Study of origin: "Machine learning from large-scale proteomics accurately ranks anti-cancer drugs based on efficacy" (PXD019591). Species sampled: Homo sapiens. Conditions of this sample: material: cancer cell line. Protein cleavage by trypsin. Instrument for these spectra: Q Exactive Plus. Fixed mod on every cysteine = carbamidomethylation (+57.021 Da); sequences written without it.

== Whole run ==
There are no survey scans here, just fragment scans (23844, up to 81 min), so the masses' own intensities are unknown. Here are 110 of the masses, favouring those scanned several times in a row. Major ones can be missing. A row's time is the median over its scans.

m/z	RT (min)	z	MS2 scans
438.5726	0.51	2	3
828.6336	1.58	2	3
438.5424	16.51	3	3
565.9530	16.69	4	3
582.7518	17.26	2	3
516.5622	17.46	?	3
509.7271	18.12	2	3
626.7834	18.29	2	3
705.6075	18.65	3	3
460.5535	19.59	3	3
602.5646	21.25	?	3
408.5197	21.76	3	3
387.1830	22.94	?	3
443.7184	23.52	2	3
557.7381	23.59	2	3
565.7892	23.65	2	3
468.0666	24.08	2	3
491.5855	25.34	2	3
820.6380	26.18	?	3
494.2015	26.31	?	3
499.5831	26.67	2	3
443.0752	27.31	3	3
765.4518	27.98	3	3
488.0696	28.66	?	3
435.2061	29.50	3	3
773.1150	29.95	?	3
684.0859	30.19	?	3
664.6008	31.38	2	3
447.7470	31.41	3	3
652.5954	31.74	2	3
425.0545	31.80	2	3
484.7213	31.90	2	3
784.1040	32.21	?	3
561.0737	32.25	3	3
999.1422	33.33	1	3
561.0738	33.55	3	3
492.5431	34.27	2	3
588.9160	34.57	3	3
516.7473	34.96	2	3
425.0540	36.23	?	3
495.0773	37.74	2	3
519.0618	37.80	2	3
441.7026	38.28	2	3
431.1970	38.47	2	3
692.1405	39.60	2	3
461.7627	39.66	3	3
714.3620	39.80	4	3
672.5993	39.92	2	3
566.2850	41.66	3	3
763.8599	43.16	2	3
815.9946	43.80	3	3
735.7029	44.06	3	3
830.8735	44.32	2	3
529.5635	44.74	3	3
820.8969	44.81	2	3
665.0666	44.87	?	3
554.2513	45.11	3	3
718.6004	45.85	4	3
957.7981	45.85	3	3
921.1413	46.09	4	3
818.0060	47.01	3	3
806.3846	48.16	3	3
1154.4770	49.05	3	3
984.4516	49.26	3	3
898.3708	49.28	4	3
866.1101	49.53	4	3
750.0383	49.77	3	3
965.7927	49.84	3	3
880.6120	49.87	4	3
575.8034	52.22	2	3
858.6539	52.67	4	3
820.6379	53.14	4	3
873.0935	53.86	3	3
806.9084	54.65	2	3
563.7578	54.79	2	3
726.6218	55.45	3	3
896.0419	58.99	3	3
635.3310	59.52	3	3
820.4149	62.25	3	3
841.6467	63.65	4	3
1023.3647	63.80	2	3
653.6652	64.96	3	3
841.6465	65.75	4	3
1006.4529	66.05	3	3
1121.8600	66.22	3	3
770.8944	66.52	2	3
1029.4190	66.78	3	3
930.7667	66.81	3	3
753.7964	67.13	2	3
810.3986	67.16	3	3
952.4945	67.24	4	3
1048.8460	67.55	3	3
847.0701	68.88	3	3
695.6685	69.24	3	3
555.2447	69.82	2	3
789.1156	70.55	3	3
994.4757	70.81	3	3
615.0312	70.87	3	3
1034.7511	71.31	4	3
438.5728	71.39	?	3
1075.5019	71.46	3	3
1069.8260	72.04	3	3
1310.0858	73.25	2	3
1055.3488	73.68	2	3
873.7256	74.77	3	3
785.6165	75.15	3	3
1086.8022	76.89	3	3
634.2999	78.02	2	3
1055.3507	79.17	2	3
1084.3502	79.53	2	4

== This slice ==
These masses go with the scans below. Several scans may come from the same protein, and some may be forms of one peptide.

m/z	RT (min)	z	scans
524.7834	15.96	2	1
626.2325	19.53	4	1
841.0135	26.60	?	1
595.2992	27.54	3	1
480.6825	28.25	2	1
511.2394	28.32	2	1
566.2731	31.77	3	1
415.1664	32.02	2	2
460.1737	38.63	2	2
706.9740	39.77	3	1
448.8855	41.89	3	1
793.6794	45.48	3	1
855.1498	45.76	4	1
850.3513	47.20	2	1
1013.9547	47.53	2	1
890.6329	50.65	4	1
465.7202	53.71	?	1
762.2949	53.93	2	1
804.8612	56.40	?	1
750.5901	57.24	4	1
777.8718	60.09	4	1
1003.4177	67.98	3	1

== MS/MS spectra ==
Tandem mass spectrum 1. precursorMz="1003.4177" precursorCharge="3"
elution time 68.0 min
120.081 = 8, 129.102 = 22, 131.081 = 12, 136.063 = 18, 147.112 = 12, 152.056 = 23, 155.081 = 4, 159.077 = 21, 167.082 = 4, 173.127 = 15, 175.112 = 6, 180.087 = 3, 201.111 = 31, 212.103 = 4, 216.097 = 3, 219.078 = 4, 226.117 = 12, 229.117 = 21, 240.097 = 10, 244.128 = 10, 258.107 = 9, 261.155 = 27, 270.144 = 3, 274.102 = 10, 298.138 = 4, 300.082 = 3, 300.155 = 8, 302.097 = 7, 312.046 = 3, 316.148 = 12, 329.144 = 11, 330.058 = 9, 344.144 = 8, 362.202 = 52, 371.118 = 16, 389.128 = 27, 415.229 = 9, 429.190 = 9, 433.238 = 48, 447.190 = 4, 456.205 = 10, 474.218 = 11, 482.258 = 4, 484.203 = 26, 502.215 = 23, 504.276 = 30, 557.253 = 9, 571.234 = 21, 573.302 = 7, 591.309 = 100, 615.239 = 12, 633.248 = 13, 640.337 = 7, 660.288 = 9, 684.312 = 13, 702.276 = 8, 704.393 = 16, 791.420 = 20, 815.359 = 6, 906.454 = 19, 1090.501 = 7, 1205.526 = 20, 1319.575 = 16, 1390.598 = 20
Fragment annotation:
y1 +K: 147.112
y2 +N: 261.155
y2²⁺: 131.081
y3 +T: 362.202
y4 +A: 433.238
y5 +A: 504.276
y6 +S: 591.309
y7 +I: 704.393
y8 +S: 791.420
y9 +D: 906.454
b2 +SA: 159.077
b3 +D: 274.102
b4 +D: 389.128
b5 +L: 502.215
b6 +M: 633.248
y1-H2O: 129.102
y2-NH3: 244.128
y4-H2O: 415.229
y6-H2O: 573.302
y11-H3PO4: 1090.501
y12-H3PO4: 1205.526
y13-H3PO4: 1319.575
y13-H3PO4²⁺: 660.288
y14-H3PO4: 1390.598
b4-H2O: 371.118
b5-H2O: 484.203
b6-H2O: 615.239
b7-H2O: 702.276
b8-H2O: 815.359
a5: 474.218
int TN: 216.097
int MS: 219.078
int DL: 229.117
int EQ-H2O: 240.097
int EQ: 258.107
int SID-H2O: 298.138
int DLA: 300.155
int ADD: 302.097
int SID: 316.148
int AEQ: 329.144
int DDL: 344.144
int DLMS: 447.190
What it could be:
1. SADDLMSIDLAEQMANDS[Phospho]DDSISAATNK, probability 99%
From: Double-strand break repair protein MRE11 (MRE11, P49959)

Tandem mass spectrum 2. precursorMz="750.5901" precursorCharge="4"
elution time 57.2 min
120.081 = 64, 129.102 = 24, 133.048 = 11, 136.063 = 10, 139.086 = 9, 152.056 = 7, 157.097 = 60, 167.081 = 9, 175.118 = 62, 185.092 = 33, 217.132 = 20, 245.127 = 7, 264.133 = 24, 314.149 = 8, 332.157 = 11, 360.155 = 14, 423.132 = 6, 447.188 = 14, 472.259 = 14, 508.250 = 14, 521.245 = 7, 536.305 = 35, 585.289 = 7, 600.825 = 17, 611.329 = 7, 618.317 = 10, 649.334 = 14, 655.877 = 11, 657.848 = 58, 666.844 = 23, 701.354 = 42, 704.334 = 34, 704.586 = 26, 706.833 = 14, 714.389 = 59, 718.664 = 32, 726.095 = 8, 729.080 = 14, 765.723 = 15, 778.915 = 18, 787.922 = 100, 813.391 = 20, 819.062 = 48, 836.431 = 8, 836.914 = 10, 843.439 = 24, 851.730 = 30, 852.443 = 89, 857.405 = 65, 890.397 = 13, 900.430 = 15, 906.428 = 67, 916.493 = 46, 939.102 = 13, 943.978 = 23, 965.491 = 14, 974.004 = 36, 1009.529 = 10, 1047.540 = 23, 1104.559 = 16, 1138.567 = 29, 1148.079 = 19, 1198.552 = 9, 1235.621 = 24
Fragment annotation:
y1 +R: 175.118
y4 +FAD: 508.250
y8²⁺: 521.245
y9²⁺ +K: 585.289
y11²⁺ +NE: 706.833
y13²⁺ +FL: 836.914
y15²⁺ +KE: 965.491
y20³⁺: 851.730
y22³⁺ +FD: 939.102
b2 +SP: 185.092
b3 +F: 332.157
b4 +D: 447.188
y8-H3PO4²⁺: 472.259
y9-H3PO4²⁺: 536.305
y10-H3PO4²⁺: 600.825
y11-H3PO4²⁺: 657.848
y12-H3PO4²⁺: 714.389
y13-H3PO4²⁺: 787.922
y14-H3PO4²⁺: 852.443
y15-H3PO4²⁺: 916.493
y16-H3PO4²⁺: 974.004
y17-H3PO4²⁺: 1047.540
y18-H3PO4²⁺: 1104.559
y19-H3PO4²⁺: 1148.079
b2-H2O: 167.081
b3-H2O: 314.149
a2: 157.097
precursor-H3PO4⁴⁺: 726.095
int PF-CO: 217.132
int PF: 245.127
int PFD: 360.155
int FDC: 423.132
F immonium: 120.081
What it could be:
1. SPFDCSNFDKEFLNEKPRLS[Phospho]FADR, probability 99%
From: Protein kinase C theta type (PRKCQ, Q04759)

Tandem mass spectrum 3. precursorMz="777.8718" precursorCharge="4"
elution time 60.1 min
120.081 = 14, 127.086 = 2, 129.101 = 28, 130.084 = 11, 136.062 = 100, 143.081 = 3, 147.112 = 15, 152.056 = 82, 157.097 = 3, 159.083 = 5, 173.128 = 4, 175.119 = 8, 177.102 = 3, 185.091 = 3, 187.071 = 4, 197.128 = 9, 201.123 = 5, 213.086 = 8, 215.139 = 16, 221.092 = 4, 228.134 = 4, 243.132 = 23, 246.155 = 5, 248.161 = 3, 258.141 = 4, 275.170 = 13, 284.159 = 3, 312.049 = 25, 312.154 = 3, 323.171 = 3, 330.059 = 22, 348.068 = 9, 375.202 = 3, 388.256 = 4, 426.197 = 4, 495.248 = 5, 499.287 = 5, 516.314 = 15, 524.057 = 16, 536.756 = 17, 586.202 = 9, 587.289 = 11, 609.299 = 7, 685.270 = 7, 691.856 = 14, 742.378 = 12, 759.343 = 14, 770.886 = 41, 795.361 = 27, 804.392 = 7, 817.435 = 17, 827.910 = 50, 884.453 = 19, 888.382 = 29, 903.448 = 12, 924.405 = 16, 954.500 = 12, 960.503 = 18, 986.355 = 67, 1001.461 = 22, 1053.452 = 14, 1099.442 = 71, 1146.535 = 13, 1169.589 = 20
Fragment annotation:
y1 +K: 147.112
y2 +Q: 275.170
y3 +L: 388.256
y4 +Q: 516.314
y7 +SVD: 817.435
y8 +H: 954.500
y10 +TN: 1169.589
y12²⁺ +NV: 691.856
y13²⁺ +T: 742.378
y13³⁺: 495.248
y14²⁺ +G: 770.886
y15²⁺ +N: 827.910
y16²⁺ +I: 884.453
b5: 586.202
b6 +V: 685.270
b9 +GDE: 986.355
b10 +I: 1099.442
y1-H2O: 129.101
y1-NH3: 130.084
y2-NH3: 258.141
y4-NH3: 499.287
b6-H3PO4: 587.289
b8-H3PO4: 759.343
b9-H3PO4: 888.382
b10-H3PO4: 1001.461
int VG: 157.097
int VT-CO: 173.128
int VT: 201.123
int EI-CO: 215.139
int IN: 228.134
int EI: 243.132
What it could be:
1. [Gln->pyro-Glu]-QGS[Phospho]LHVGDEILEINGTNVTNHSVDQLQK, probability 99%
From: 55 kDa erythrocyte membrane protein (MPP1, Q00013)

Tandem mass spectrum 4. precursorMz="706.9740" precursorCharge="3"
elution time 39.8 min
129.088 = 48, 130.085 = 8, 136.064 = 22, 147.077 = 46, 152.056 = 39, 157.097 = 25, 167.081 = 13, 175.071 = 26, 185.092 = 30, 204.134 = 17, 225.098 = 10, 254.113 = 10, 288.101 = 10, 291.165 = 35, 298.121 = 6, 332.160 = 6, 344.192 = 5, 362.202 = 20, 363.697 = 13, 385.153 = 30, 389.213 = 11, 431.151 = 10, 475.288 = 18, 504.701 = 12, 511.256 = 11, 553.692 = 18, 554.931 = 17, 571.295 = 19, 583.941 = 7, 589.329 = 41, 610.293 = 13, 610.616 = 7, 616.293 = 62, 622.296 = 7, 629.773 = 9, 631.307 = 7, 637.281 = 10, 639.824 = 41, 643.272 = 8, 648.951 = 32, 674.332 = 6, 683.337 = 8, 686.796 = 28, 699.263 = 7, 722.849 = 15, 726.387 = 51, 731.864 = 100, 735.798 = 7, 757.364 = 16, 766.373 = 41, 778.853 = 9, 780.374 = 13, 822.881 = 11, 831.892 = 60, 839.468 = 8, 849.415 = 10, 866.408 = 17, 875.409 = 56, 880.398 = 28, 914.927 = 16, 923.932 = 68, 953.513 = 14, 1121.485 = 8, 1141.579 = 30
Fragment annotation:
y2 +GK: 204.134
y3 +S: 291.165
y4 +A: 362.202
y5 +L: 475.288
y6 +N: 589.329
y7 +H: 726.387
y7²⁺: 363.697
y8 +I: 839.468
y9 +N: 953.513
y11 +GM: 1141.579
y11²⁺: 571.295
y12²⁺ +H: 639.824
y13²⁺ +S: 683.337
y14²⁺ +P: 731.864
y18³⁺: 648.951
b2 +SS: 175.071
y1-NH3: 130.085
y4-H2O: 344.192
y12-NH3²⁺: 631.307
y13-H2O²⁺: 674.332
y15-H3PO4²⁺: 766.373
y16-H3PO4²⁺: 831.892
y17-H3PO4²⁺: 875.409
y18-H3PO4²⁺: 923.932
b3-H2O: 254.113
a2: 147.077
int SP-CO: 157.097
int SP-H2O: 167.081
int SP: 185.092
int SH: 225.098
What it could be:
1. SSPSMS[Phospho]PSHGMNIHNLASGK, probability 98%
From: Ran-binding protein 9 (RANBP9, Q96S59)

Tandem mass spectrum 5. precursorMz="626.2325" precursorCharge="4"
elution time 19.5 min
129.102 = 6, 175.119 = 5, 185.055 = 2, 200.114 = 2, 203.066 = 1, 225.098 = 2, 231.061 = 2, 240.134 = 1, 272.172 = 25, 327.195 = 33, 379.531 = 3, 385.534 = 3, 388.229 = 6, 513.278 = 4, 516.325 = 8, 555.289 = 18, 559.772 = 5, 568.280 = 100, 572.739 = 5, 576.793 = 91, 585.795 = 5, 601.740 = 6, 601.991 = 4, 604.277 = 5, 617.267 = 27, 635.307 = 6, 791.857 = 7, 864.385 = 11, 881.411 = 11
Fragment annotation:
y1 +R: 175.119
y3 +NV: 388.229
y4 +K: 516.325
y5²⁺ +H: 327.195
y8²⁺ +KED: 513.278
y9³⁺ +E: 385.534
y10²⁺ +D: 635.307
b2 +DD: 231.061
y13-H3PO4²⁺: 791.857
a2: 203.066
precursor-H3PO4⁴⁺: 601.740
precursor-H3PO4⁴⁺ 13C: 601.991
What it could be:
1. DDS[Phospho]HSAEDS[Phospho]EDEKEDHKNVR, probability 45%
2. DDSHS[Phospho]AEDS[Phospho]EDEKEDHKNVR, probability 40%
3. DDS[Phospho]HS[Phospho]AEDSEDEKEDHKNVR, probability 5%
The peaks do not settle the modification site.
From: Nuclear ubiquitous casein and cyclin-dependent kinase substrate 1 (NUCKS1, Q9H1E3)

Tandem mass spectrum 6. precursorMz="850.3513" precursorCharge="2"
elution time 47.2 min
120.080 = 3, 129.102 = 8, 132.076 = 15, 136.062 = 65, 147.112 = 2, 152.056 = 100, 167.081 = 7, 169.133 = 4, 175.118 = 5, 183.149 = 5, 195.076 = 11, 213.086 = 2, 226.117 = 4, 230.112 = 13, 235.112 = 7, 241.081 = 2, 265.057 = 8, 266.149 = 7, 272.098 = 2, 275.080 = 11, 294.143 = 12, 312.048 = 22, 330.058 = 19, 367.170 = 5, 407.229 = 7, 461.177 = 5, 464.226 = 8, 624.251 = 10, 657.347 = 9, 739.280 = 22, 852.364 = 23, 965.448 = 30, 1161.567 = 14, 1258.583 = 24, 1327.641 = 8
Fragment annotation:
y2 +PN: 230.112
y3 +H: 367.170
y4 +P: 464.226
y5 +C: 624.251
y6 +D: 739.280
y7 +I: 852.364
y8 +L: 965.448
y10 +PV: 1161.567
b2 +NC: 275.080
y2-NH3: 213.086
y12-H3PO4: 1327.641
int PS[Phospho]PV: 461.177
What it could be:
1. NCPS[Phospho]PVLIDCPHPN, probability 99%
From: Zinc finger protein 609 (ZNF609, O15014)

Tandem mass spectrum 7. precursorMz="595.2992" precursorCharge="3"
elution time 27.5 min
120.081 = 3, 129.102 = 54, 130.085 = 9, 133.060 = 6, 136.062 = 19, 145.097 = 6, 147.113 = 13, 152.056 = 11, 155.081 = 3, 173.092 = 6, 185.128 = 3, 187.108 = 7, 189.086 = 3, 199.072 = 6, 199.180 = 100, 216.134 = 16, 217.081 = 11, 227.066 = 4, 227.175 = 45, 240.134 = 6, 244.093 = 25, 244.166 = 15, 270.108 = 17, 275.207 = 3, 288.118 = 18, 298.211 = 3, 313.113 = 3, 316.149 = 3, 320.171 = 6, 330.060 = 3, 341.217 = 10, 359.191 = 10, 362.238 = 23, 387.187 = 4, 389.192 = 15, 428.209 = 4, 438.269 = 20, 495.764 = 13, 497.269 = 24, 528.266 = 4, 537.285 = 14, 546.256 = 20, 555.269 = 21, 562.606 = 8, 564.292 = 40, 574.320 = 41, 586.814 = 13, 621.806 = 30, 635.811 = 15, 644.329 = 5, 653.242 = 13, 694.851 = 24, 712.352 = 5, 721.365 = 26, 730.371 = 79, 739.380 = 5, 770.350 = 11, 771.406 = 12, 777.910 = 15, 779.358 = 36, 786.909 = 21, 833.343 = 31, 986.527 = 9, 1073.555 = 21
Fragment annotation:
y1 +K: 147.113
y2 +K: 275.207
y3 +S: 362.238
y5 +PD: 574.320
y14²⁺: 779.358
b2 +IL: 227.175
b3 +A: 298.211
y1-H2O: 129.102
y1-NH3: 130.085
y9-H3PO4: 986.527
y10-H3PO4: 1073.555
y10-H3PO4²⁺: 537.285
y11-H3PO4²⁺: 586.814
y12-H3PO4²⁺: 644.329
y13-H3PO4²⁺: 694.851
y14-H3PO4²⁺: 730.371
y14-H2O²⁺: 770.350
y15-H3PO4²⁺: 786.909
a2: 199.180
int AT-CO: 145.097
int AT-H2O: 155.081
int AT: 173.092
int LA: 185.128
int VS: 187.108
int TD-CO: 189.086
int TD-H2O: 199.072
int SK: 216.134
int TD: 217.081
int ATD-H2O: 270.108
int ATD: 288.118
int TDV: 316.149
int ATDV: 387.187
int PDSK: 428.209
What it could be:
1. ILATDVSSKNT[Phospho]PDSKK, probability 90%
From: Centromere protein C (CENPC, Q03188)

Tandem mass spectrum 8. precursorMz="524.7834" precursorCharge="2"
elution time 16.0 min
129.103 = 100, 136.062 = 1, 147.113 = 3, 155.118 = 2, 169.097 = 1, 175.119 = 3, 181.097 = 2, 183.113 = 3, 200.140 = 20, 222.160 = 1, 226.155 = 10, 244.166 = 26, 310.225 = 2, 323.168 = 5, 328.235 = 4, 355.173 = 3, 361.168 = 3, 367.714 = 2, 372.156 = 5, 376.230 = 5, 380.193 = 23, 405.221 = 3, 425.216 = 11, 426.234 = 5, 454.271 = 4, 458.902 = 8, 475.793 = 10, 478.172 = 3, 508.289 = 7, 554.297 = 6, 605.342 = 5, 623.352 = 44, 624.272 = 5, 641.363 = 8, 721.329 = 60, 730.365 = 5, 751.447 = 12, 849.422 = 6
Fragment annotation:
y1 +K: 147.113
y2 +P: 244.166
y6: 624.272
y7 +P: 721.329
y7²⁺: 361.168
y8 +K: 849.422
y8²⁺: 425.216
b2 +AK: 200.140
b3 +K: 328.235
y1-H2O: 129.103
y2-H2O: 226.155
y7-H3PO4: 623.352
y8-H3PO4: 751.447
y8-H3PO4²⁺: 376.230
b2-NH3: 183.113
b3-H2O: 310.225
precursor-H3PO4²⁺: 475.793
int PA: 169.097
int PAGAT[Phospho]: 478.172
What it could be:
1. AKKPAGAT[Phospho]PK, probability 95%
From: Histone H1.5 (H1-5, P16401)

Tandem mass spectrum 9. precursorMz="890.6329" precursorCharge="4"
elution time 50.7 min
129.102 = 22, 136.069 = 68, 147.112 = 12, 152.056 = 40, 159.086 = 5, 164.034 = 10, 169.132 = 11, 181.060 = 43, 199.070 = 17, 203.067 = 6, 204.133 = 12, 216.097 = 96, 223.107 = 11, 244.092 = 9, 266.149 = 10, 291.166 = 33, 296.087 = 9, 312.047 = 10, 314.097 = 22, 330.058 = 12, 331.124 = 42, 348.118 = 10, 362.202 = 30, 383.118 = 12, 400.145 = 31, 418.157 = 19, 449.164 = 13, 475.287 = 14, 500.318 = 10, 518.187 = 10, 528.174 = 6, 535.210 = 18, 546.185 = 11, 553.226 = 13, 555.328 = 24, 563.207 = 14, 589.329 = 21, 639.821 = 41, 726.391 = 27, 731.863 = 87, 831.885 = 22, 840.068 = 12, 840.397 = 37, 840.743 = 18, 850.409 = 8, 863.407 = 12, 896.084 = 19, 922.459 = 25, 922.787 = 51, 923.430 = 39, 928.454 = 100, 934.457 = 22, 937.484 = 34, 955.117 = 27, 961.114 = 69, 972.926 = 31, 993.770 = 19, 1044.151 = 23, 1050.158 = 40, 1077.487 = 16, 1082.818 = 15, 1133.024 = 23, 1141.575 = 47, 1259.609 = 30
Compared with scan 4, this peptide measures about 1440.60 Da heavier. Shared peaks include scan 4's y3, y4, y5, y6, y7, y11, y12²⁺ and y14²⁺.
Fragment annotation:
y1 +K: 147.112
y2 +G: 204.133
y3 +S: 291.166
y4 +A: 362.202
y5 +L: 475.287
y6 +N: 589.329
y7 +H: 726.391
y11: 1141.575
y12²⁺ +H: 639.821
y14²⁺ +PS: 731.863
y18²⁺: 972.926
y27³⁺: 993.770
b2 +SQ: 216.097
b3 +D: 331.124
b4 +S: 418.157
y1-H2O: 129.102
y22-H3PO4²⁺: 1133.024
y24-H3PO4²⁺: 1259.609
b2-NH3: 199.070
b3-NH3: 314.097
b4-H2O: 400.145
b5-H2O: 563.207
int DS: 203.067
int QD: 244.092
What it could be:
1. SQDSYPVS[Phospho]PRPFSSPSMS[Phospho]PSHGMNIHNLASGK, probability 70%
2. SQDSYPVSPRPFSS[Phospho]PSMS[Phospho]PSHGMNIHNLASGK, probability 10%
3. SQDSYPVS[Phospho]PRPFSSPS[Phospho]MSPSHGMNIHNLASGK, probability 5%
The peaks do not settle the modification site.
From: Ran-binding protein 9 (RANBP9, Q96S59)

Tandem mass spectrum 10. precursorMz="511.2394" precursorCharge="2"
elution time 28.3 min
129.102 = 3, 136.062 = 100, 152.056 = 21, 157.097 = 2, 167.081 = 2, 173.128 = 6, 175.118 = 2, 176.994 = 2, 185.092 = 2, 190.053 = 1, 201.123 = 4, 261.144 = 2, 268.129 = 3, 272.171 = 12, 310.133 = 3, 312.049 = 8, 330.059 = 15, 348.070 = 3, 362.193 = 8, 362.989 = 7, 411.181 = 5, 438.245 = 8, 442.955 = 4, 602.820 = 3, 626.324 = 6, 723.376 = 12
Fragment annotation:
y1 +R: 175.118
y2 +P: 272.171
y7²⁺: 411.181
b2 +VT: 201.123
y4-H3PO4: 438.245
y5-H2O²⁺: 310.133
y6-H3PO4: 626.324
y7-H3PO4: 723.376
y7-H3PO4²⁺: 362.193
a2: 173.128
What it could be:
1. VTPSTPS[Phospho]PR, probability 75%
2. VTPS[Phospho]TPSPR, probability 15%
3. VTPST[Phospho]PSPR, probability 10%
The peaks do not settle the modification site.
From: Runt-related transcription factor 3 (RUNX3, Q13761)

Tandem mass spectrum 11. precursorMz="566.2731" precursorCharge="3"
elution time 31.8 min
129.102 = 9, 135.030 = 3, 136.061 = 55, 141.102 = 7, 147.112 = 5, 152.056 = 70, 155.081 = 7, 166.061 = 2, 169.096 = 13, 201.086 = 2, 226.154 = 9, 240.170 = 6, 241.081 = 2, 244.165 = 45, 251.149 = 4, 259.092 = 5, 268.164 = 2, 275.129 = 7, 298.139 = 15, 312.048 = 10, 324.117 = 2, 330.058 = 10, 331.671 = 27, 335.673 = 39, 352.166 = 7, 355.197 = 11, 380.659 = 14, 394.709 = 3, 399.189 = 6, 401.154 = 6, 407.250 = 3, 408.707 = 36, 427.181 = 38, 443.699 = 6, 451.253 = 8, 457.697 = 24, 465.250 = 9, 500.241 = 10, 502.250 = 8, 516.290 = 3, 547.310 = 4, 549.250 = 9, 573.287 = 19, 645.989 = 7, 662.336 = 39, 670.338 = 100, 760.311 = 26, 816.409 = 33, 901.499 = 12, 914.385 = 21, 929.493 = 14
Fragment annotation:
y1 +K: 147.112
y2 +P: 244.165
y4 +EE: 502.250
y5 +A: 573.287
y6 +P: 670.338
y6²⁺: 335.673
b2 +IH: 251.149
b3 +R: 407.250
b6 +AS[Phospho]D: 760.311
b6²⁺: 380.659
b8 +PG: 914.385
b8²⁺: 457.697
y1-H2O: 129.102
y2-H2O: 226.154
y3-H2O: 355.197
b5-H3PO4: 547.310
b6-H3PO4: 662.336
b6-H3PO4²⁺: 331.671
b8-H3PO4: 816.409
b8-H3PO4²⁺: 408.707
b9-H3PO4: 929.493
b9-H3PO4²⁺: 465.250
int PA-CO: 141.102
int PG: 155.081
int PA: 169.096
int AE: 201.086
int EE-H2O: 241.081
int EE: 259.092
int PGL: 268.164
int PAE: 298.139
int PAEE: 427.181
What it could be:
1. IHRAS[Phospho]DPGLPAEEPK, probability 99%
From: Multifunctional protein CAD (CAD, P27708)

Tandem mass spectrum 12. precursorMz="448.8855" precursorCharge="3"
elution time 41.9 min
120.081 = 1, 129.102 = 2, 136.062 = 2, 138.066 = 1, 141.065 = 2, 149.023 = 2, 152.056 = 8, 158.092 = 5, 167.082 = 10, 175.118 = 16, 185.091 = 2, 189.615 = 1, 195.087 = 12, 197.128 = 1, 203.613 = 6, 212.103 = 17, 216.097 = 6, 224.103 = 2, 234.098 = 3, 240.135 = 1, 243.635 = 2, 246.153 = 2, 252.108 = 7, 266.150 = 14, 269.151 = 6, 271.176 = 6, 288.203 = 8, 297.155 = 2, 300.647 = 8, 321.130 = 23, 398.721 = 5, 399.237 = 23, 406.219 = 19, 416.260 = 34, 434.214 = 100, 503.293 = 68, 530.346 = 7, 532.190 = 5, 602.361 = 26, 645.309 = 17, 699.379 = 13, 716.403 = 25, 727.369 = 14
Fragment annotation:
y1 +R: 175.118
y2 +L: 288.203
y3 +Q: 416.260
y4 +S: 503.293
y5 +V: 602.361
y6 +N: 716.403
b2 +HG: 195.087
b3 +G: 252.108
b5 +S[Phospho]L: 532.190
y1-NH3: 158.092
y2-NH3: 271.176
y3-NH3: 399.237
y4-NH3²⁺: 243.635
y6-NH3: 699.379
y7-NH3²⁺: 398.721
b3-H2O: 234.098
b4-H3PO4: 321.130
b5-H3PO4: 434.214
b7-H3PO4: 645.309
int PN: 212.103
int SQ: 216.097
What it could be:
1. HGGS[Phospho]LPNVSQLR, probability 99%
From: CREB-regulated transcription coactivator 3 (CRTC3, Q6UUV7)

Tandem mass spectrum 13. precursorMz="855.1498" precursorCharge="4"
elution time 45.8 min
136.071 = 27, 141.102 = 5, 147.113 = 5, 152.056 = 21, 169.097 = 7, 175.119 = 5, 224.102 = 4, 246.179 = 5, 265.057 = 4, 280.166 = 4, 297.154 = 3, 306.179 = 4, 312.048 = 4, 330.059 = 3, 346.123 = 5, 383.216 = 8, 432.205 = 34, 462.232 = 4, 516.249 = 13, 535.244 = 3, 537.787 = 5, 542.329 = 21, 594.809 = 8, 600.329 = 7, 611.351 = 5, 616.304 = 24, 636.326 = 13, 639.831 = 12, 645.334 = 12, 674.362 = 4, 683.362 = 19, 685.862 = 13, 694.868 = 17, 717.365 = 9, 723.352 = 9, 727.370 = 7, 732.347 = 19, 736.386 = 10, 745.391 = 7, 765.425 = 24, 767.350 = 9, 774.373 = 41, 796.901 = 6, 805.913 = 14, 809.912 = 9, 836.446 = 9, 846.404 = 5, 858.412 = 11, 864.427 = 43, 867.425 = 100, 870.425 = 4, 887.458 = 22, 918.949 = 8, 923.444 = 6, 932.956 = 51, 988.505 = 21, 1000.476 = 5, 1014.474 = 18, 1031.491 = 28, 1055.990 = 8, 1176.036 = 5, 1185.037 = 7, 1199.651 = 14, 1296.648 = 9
Fragment annotation:
y1 +K: 147.113
y2 +V: 246.179
y5 +PAQ: 542.329
y8²⁺ +PGS[Phospho]: 432.205
y10 +PA: 1031.491
y10²⁺: 516.249
b7: 727.370
b8 +H: 864.427
b10²⁺ +PL: 537.787
b11²⁺ +N: 594.809
b12²⁺ +T: 645.334
b13²⁺ +V: 694.868
b14²⁺ +T: 745.391
b15²⁺ +E: 809.912
b16²⁺ +D: 867.425
b18²⁺ +MY: 1014.474
y6-H3PO4: 611.351
y6-H3PO4²⁺: 306.179
y8-H3PO4: 765.425
y8-H3PO4²⁺: 383.216
b12-H2O²⁺: 636.326
b13-H2O²⁺: 685.862
b14-H2O²⁺: 736.386
b16-H2O²⁺: 858.412
b19-H2O²⁺: 1055.990
b22-H2O²⁺: 1185.037
int PA-CO: 141.102
int PA: 169.097
int S[Phospho]P: 265.057
int PAQ: 297.154
int TED: 346.123
What it could be:
1. SRPEAVSHPLNTVTEDMYTNGSPAPGS[Phospho]PAQVK, probability 99%
From: 55 kDa erythrocyte membrane protein (MPP1, Q00013)

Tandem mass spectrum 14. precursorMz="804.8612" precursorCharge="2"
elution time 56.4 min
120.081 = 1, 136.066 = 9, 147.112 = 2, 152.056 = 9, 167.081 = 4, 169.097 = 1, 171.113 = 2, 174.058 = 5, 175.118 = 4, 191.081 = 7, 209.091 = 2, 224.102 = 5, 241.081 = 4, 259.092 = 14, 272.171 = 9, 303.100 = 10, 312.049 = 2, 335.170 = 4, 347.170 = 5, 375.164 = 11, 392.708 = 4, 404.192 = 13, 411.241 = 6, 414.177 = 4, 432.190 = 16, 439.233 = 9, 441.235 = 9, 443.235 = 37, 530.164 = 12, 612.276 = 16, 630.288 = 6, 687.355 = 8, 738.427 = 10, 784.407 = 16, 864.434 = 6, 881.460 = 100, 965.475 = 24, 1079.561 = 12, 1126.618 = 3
Fragment annotation:
y1 +R: 175.118
y4 +PGN: 443.235
y6 +PF: 687.355
y7 +P: 784.407
y7²⁺: 392.708
y8 +P: 881.460
y8²⁺: 441.235
y10 +PT: 1079.561
b2 +[Gln->pyro-Glu]-QP: 209.091
b5 +S[Phospho]PG: 530.164
y8-NH3: 864.434
y9-NH3: 965.475
b2-H2O: 191.081
b4-H3PO4: 375.164
b5-H3PO4: 432.190
b7-H3PO4: 630.288
int PPPF: 439.233
F immonium: 120.081
What it could be:
1. [Gln->pyro-Glu]-QPS[Phospho]PGPTPPPFPGNR, probability 99%
From: WAS/WASL-interacting protein family member 1 (WIPF1, O43516)

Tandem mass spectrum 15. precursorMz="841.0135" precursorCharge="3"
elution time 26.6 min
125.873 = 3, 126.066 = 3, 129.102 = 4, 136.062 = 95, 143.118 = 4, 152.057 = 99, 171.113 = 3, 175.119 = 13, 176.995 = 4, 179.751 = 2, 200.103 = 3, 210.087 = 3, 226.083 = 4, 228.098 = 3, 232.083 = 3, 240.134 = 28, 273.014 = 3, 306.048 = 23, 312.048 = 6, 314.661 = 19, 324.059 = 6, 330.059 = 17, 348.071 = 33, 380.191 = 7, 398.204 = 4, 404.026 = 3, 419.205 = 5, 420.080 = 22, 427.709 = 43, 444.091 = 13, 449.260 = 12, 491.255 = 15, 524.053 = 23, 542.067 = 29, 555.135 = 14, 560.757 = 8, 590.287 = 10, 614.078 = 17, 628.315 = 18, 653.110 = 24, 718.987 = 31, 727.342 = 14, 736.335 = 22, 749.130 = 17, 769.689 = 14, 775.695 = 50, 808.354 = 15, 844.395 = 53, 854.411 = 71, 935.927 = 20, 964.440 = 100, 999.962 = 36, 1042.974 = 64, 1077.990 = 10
Fragment annotation:
y1 +R: 175.119
y5: 491.255
y6 +H: 628.315
y6²⁺: 314.661
y8 +PE: 854.411
y8²⁺: 427.709
y13²⁺: 727.342
y15²⁺ +PH: 844.395
b2 +GL: 171.113
y18-H3PO4²⁺: 935.927
y20-H3PO4²⁺: 999.962
b3-H3PO4: 240.134
b5-H3PO4: 398.204
a2: 143.118
precursor-H3PO4³⁺: 808.354
What it could be:
1. GLS[Phospho]SAGGGS[Phospho]PHREDAQPEHSASAR, probability 60%
2. GLSS[Phospho]AGGGS[Phospho]PHREDAQPEHSASAR, probability 30%
The peaks do not settle the modification site.
From: Transcription factor IIIB 90 kDa subunit (BRF1, Q92994)

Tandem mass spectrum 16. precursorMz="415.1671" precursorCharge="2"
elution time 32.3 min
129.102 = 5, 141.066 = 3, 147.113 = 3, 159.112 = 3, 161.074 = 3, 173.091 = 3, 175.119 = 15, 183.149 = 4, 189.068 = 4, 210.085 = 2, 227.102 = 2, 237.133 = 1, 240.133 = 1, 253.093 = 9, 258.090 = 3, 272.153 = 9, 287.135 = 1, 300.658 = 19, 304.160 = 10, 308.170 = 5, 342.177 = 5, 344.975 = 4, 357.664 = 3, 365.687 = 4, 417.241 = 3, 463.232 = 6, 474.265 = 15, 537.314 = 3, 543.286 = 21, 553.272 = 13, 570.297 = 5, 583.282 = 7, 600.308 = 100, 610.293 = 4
Fragment annotation:
y1 +R: 175.119
y2 +E: 304.160
y3 +I: 417.241
y4 +G: 474.265
b2 +MG: 189.068
y2-NH3: 287.135
y5-H3PO4: 543.286
y6-H3PO4: 600.308
y6-H3PO4²⁺: 300.658
b3-H3PO4: 258.090
a2: 161.074
What it could be:
1. MGS[Phospho]GIER, probability 99%
From: Heterogeneous nuclear ribonucleoprotein M (HNRNPM, P52272)

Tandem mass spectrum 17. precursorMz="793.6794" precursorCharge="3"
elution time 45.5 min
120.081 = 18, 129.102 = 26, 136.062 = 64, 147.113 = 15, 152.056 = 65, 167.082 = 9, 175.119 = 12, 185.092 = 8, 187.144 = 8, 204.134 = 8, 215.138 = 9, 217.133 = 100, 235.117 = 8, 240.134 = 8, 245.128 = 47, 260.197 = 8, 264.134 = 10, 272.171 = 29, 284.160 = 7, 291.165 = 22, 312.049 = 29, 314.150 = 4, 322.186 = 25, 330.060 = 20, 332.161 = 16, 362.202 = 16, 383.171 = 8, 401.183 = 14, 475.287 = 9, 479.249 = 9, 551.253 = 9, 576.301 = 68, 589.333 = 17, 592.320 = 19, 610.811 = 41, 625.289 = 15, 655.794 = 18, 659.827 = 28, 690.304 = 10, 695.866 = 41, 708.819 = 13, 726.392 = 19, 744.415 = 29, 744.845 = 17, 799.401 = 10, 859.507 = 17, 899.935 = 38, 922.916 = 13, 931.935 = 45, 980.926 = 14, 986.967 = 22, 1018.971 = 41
Relative to scan 4, this peptide measures about 260.12 Da heavier. The peaks in common include that scan's y2, y3, y4, y5, y6 and y7.
Fragment annotation:
y1 +K: 147.113
y2 +G: 204.134
y3 +S: 291.165
y4 +A: 362.202
y5 +L: 475.287
y6 +N: 589.333
y7 +H: 726.392
y18²⁺: 980.926
b2 +PF: 245.128
b3 +S: 332.161
y1-H2O: 129.102
y18-H3PO4²⁺: 931.935
y20-H3PO4²⁺: 1018.971
b3-H2O: 314.150
b4-H2O: 401.183
a2: 217.133
F immonium: 120.081
What it could be:
1. PFSSPSM[Oxidation]S[Phospho]PSHGMNIHNLASGK, probability 50%
2. PFSSPSM[Oxidation]SPS[Phospho]HGMNIHNLASGK, probability 25%
3. PFSSPS[Phospho]MSPSHGM[Oxidation]NIHNLASGK, probability 5%
4. PFSSPS[Phospho]M[Oxidation]SPSHGMNIHNLASGK, probability 5%
The peaks do not settle the modification site.
From: Ran-binding protein 9 (RANBP9, Q96S59)

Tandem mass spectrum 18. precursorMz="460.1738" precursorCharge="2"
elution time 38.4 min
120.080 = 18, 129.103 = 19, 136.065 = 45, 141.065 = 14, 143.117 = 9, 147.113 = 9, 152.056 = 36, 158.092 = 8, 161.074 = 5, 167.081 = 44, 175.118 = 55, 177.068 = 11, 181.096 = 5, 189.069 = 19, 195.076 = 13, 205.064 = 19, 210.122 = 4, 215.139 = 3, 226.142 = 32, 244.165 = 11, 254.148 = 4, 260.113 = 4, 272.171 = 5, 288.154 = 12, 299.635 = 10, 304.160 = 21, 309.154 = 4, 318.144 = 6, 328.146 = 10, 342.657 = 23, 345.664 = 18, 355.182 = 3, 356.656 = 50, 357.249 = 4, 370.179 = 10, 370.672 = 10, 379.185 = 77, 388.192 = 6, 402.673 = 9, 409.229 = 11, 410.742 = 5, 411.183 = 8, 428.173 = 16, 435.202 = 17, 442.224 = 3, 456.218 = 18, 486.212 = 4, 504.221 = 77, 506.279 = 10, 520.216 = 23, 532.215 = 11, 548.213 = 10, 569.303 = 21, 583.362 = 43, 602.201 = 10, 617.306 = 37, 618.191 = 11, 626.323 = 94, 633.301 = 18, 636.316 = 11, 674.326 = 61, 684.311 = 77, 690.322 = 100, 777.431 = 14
Fragment annotation:
y1 +R: 175.118
y2 +E: 304.160
y3 +M: 435.202
y4 +S[Phospho]: 602.201
b2 +M[Oxidation]G: 205.064
b3 +L: 318.144
y1-NH3: 158.092
y4-H3PO4: 504.221
y5-H3PO4: 617.306
y5-H3PO4²⁺: 309.154
y6-H3PO4: 674.326
b2-CH4SO: 141.065
b3-CH4SO: 254.148
a2: 177.068
precursor-H3PO4²⁺: 411.183
precursor-CH4SO²⁺: 428.173
What it could be:
1. M[Oxidation]GLS[Phospho]MER, probability 98%
From: Heterogeneous nuclear ribonucleoprotein M (HNRNPM, P52272)

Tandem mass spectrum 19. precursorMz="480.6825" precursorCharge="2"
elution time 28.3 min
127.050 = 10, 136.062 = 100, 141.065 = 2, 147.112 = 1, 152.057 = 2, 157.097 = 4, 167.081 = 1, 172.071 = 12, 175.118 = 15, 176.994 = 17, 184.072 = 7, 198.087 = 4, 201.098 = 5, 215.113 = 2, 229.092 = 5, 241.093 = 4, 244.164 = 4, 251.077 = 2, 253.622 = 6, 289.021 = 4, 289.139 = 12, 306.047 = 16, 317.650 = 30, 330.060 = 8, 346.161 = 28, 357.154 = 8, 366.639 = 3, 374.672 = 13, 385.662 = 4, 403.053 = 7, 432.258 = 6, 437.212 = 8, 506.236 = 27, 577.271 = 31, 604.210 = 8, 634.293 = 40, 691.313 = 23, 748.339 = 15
Fragment annotation:
y1 +R: 175.118
y3 +FD: 437.212
y4 +S[Phospho]: 604.210
y6²⁺ +GA: 366.639
b3 +GGG: 172.071
b4 +G: 229.092
b6 +GA: 357.154
y4-H3PO4: 506.236
y5-H3PO4: 577.271
y5-H3PO4²⁺: 289.139
y6-H3PO4: 634.293
y6-H3PO4²⁺: 317.650
y7-H3PO4: 691.313
y7-H3PO4²⁺: 346.161
y8-H3PO4: 748.339
y8-H3PO4²⁺: 374.672
a4: 201.098
What it could be:
1. GGGGGAS[Phospho]FDR, probability 99%
From: Heterogeneous nuclear ribonucleoprotein M (HNRNPM, P52272)

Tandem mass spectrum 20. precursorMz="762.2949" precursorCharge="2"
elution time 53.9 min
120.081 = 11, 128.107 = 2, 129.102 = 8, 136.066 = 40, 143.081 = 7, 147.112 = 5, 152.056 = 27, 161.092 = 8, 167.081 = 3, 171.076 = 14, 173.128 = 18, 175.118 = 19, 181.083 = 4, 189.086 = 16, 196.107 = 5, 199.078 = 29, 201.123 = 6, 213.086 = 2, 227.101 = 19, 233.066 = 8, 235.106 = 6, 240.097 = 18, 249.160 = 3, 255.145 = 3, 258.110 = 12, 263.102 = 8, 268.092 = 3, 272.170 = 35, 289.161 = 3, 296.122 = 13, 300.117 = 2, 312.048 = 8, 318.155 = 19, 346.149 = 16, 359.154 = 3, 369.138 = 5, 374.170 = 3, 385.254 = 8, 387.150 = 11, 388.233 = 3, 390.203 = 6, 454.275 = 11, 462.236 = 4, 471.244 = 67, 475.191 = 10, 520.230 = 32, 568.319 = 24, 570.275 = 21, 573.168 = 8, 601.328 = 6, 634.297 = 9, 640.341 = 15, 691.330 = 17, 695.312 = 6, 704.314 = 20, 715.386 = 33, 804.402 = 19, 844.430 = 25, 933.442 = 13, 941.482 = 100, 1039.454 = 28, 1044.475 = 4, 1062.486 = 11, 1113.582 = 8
Fragment annotation:
y1 +R: 175.118
y2 +P: 272.170
y3 +L: 385.254
y8: 1039.454
y8²⁺: 520.230
b2 +TS: 189.086
y2-NH3: 255.145
y4-H3PO4: 454.275
y5-H3PO4: 568.319
y6-H3PO4: 715.386
y7-H3PO4: 844.430
y8-H3PO4: 941.482
y8-H3PO4²⁺: 471.244
b2-H2O: 171.076
b3-H3PO4: 258.110
b4-H3PO4: 387.150
a2: 161.092
int EP: 227.101
int PEF: 374.170
F immonium: 120.081
What it could be:
1. TSS[Phospho]EPEFNS[Phospho]LPR, probability 75%
2. TS[Phospho]SEPEFNS[Phospho]LPR, probability 20%
The peaks do not settle the modification site.
From: PML-RARA-regulated adapter molecule 1 (PRAM1, Q96QH2)

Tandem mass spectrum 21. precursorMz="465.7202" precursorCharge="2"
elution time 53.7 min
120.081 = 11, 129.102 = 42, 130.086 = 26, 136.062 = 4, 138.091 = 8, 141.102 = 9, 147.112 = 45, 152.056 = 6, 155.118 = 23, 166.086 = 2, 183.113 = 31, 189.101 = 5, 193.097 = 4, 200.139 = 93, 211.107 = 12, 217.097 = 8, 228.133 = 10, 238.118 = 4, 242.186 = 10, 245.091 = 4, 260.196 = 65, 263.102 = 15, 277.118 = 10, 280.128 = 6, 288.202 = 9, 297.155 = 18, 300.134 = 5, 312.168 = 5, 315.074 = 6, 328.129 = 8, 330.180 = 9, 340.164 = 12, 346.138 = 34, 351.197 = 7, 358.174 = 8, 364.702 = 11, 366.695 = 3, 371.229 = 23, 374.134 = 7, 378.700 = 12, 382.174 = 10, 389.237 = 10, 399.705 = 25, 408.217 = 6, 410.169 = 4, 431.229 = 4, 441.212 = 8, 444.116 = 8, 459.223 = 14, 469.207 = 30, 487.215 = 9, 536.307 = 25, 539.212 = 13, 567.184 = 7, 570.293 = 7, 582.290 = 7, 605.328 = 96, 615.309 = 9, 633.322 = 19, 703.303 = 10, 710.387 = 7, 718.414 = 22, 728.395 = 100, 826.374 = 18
Fragment annotation:
y1 +K: 147.112
y2 +I: 260.196
y3 +E: 389.237
y4 +F: 536.307
y5 +S[Phospho]: 703.303
b2 +NL: 228.133
y1-H2O: 129.102
y1-NH3: 130.086
y2-H2O: 242.186
y3-H2O: 371.229
y5-H3PO4: 605.328
y6-H3PO4: 718.414
b2-NH3: 211.107
b3-H3PO4: 297.155
a2: 200.139
int FE: 277.118
int S[Phospho]F: 315.074
int S[Phospho]FE: 444.116
F immonium: 120.081
What it could be:
1. NLS[Phospho]FEIK, probability 98%
From: Tyrosine-protein phosphatase non-receptor type 12 (PTPN12, Q05209)

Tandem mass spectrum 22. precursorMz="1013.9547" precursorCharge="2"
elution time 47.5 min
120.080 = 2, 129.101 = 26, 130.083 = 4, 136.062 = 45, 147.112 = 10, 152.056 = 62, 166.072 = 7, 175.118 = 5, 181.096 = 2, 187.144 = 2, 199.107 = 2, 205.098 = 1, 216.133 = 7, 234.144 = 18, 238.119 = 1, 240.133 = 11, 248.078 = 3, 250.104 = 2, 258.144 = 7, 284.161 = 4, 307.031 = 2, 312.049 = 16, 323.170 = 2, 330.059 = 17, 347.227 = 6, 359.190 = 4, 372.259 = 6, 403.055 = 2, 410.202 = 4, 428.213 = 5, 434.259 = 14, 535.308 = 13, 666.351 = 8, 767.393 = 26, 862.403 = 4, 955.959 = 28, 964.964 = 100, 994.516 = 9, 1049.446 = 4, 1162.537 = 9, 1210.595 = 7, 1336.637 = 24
Fragment annotation:
y1 +K: 147.112
y2 +S: 234.144
y3 +L: 347.227
y4 +S: 434.259
y5 +T: 535.308
y6 +M: 666.351
y7 +T: 767.393
y9 +NI: 994.516
y11 +SE: 1210.595
b2 +KE: 258.144
b3 +T: 359.190
y1-H2O: 129.101
y2-H2O: 216.133
y13-H3PO4: 1336.637
b2-H2O: 240.133
b4-H2O: 428.213
b10-H3PO4: 1049.446
b11-H3PO4: 1162.537
precursor-H3PO4²⁺: 964.964
int FG: 205.098
F immonium: 120.080
What it could be:
1. KETSFGS[Phospho]SENITMTSLSK, probability 70%
2. KETS[Phospho]FGSSENITMTSLSK, probability 25%
The peaks do not settle the modification site.
From: Synergin gamma (SYNRG, Q9UMZ2)

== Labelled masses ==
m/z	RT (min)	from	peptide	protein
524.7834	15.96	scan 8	AKKPAGAT[Phospho]PK	H1-5
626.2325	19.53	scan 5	DDS[Phospho]HSAEDS[Phospho]EDEKEDHKNVR (site uncertain)	NUCKS1
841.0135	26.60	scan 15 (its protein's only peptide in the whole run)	GLS[Phospho]SAGGGS[Phospho]PHREDAQPEHSASAR (site uncertain)	BRF1 (rests on one peptide)
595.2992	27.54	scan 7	ILATDVSSKNT[Phospho]PDSKK	CENPC
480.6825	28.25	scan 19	GGGGGAS[Phospho]FDR	HNRNPM
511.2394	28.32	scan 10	VTPSTPS[Phospho]PR (site uncertain)	RUNX3
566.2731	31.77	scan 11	IHRAS[Phospho]DPGLPAEEPK	CAD
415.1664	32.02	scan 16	MGS[Phospho]GIER	HNRNPM
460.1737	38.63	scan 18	M[Oxidation]GLS[Phospho]MER	HNRNPM
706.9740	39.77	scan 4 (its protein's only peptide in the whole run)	SSPSMS[Phospho]PSHGMNIHNLASGK	RANBP9 (rests on one peptide)
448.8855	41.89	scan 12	HGGS[Phospho]LPNVSQLR	CRTC3
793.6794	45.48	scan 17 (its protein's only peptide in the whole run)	PFSSPSM[Oxidation]S[Phospho]PSHGMNIHNLASGK (site uncertain)	RANBP9 (rests on one peptide)
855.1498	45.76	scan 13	SRPEAVSHPLNTVTEDMYTNGSPAPGS[Phospho]PAQVK	MPP1
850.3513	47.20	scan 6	NCPS[Phospho]PVLIDCPHPN	ZNF609
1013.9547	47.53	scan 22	KETSFGS[Phospho]SENITMTSLSK (site uncertain)	SYNRG
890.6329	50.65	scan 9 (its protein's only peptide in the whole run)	SQDSYPVS[Phospho]PRPFSSPSMS[Phospho]PSHGMNIHNLASGK (site uncertain)	RANBP9 (rests on one peptide)
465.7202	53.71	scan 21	NLS[Phospho]FEIK	PTPN12
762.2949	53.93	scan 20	TSS[Phospho]EPEFNS[Phospho]LPR (site uncertain)	PRAM1
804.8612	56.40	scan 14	[Gln->pyro-Glu]-QPS[Phospho]PGPTPPPFPGNR	WIPF1
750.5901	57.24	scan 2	SPFDCSNFDKEFLNEKPRLS[Phospho]FADR	PRKCQ
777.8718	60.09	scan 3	[Gln->pyro-Glu]-QGS[Phospho]LHVGDEILEINGTNVTNHSVDQLQK	MPP1
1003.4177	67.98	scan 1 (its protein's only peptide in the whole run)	SADDLMSIDLAEQMANDS[Phospho]DDSISAATNK	MRE11 (rests on one peptide)

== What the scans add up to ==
- Scans 3 and 13: 2 peptides of 55 kDa erythrocyte membrane protein (MPP1, Q00013). These scans cover residues 31-62 and 108-135 of its 466 residues.
- Scans 4, 9 and 17: 3 peptides of Ran-binding protein 9 (RANBP9, Q96S59). These scans cover residues 470-501 of its 729 residues.
- Scans 16, 18 and 19: 3 peptides of Heterogeneous nuclear ribonucleoprotein M (HNRNPM, P52272). These scans cover residues 450-456, 525-531 and 612-621 of its 730 residues.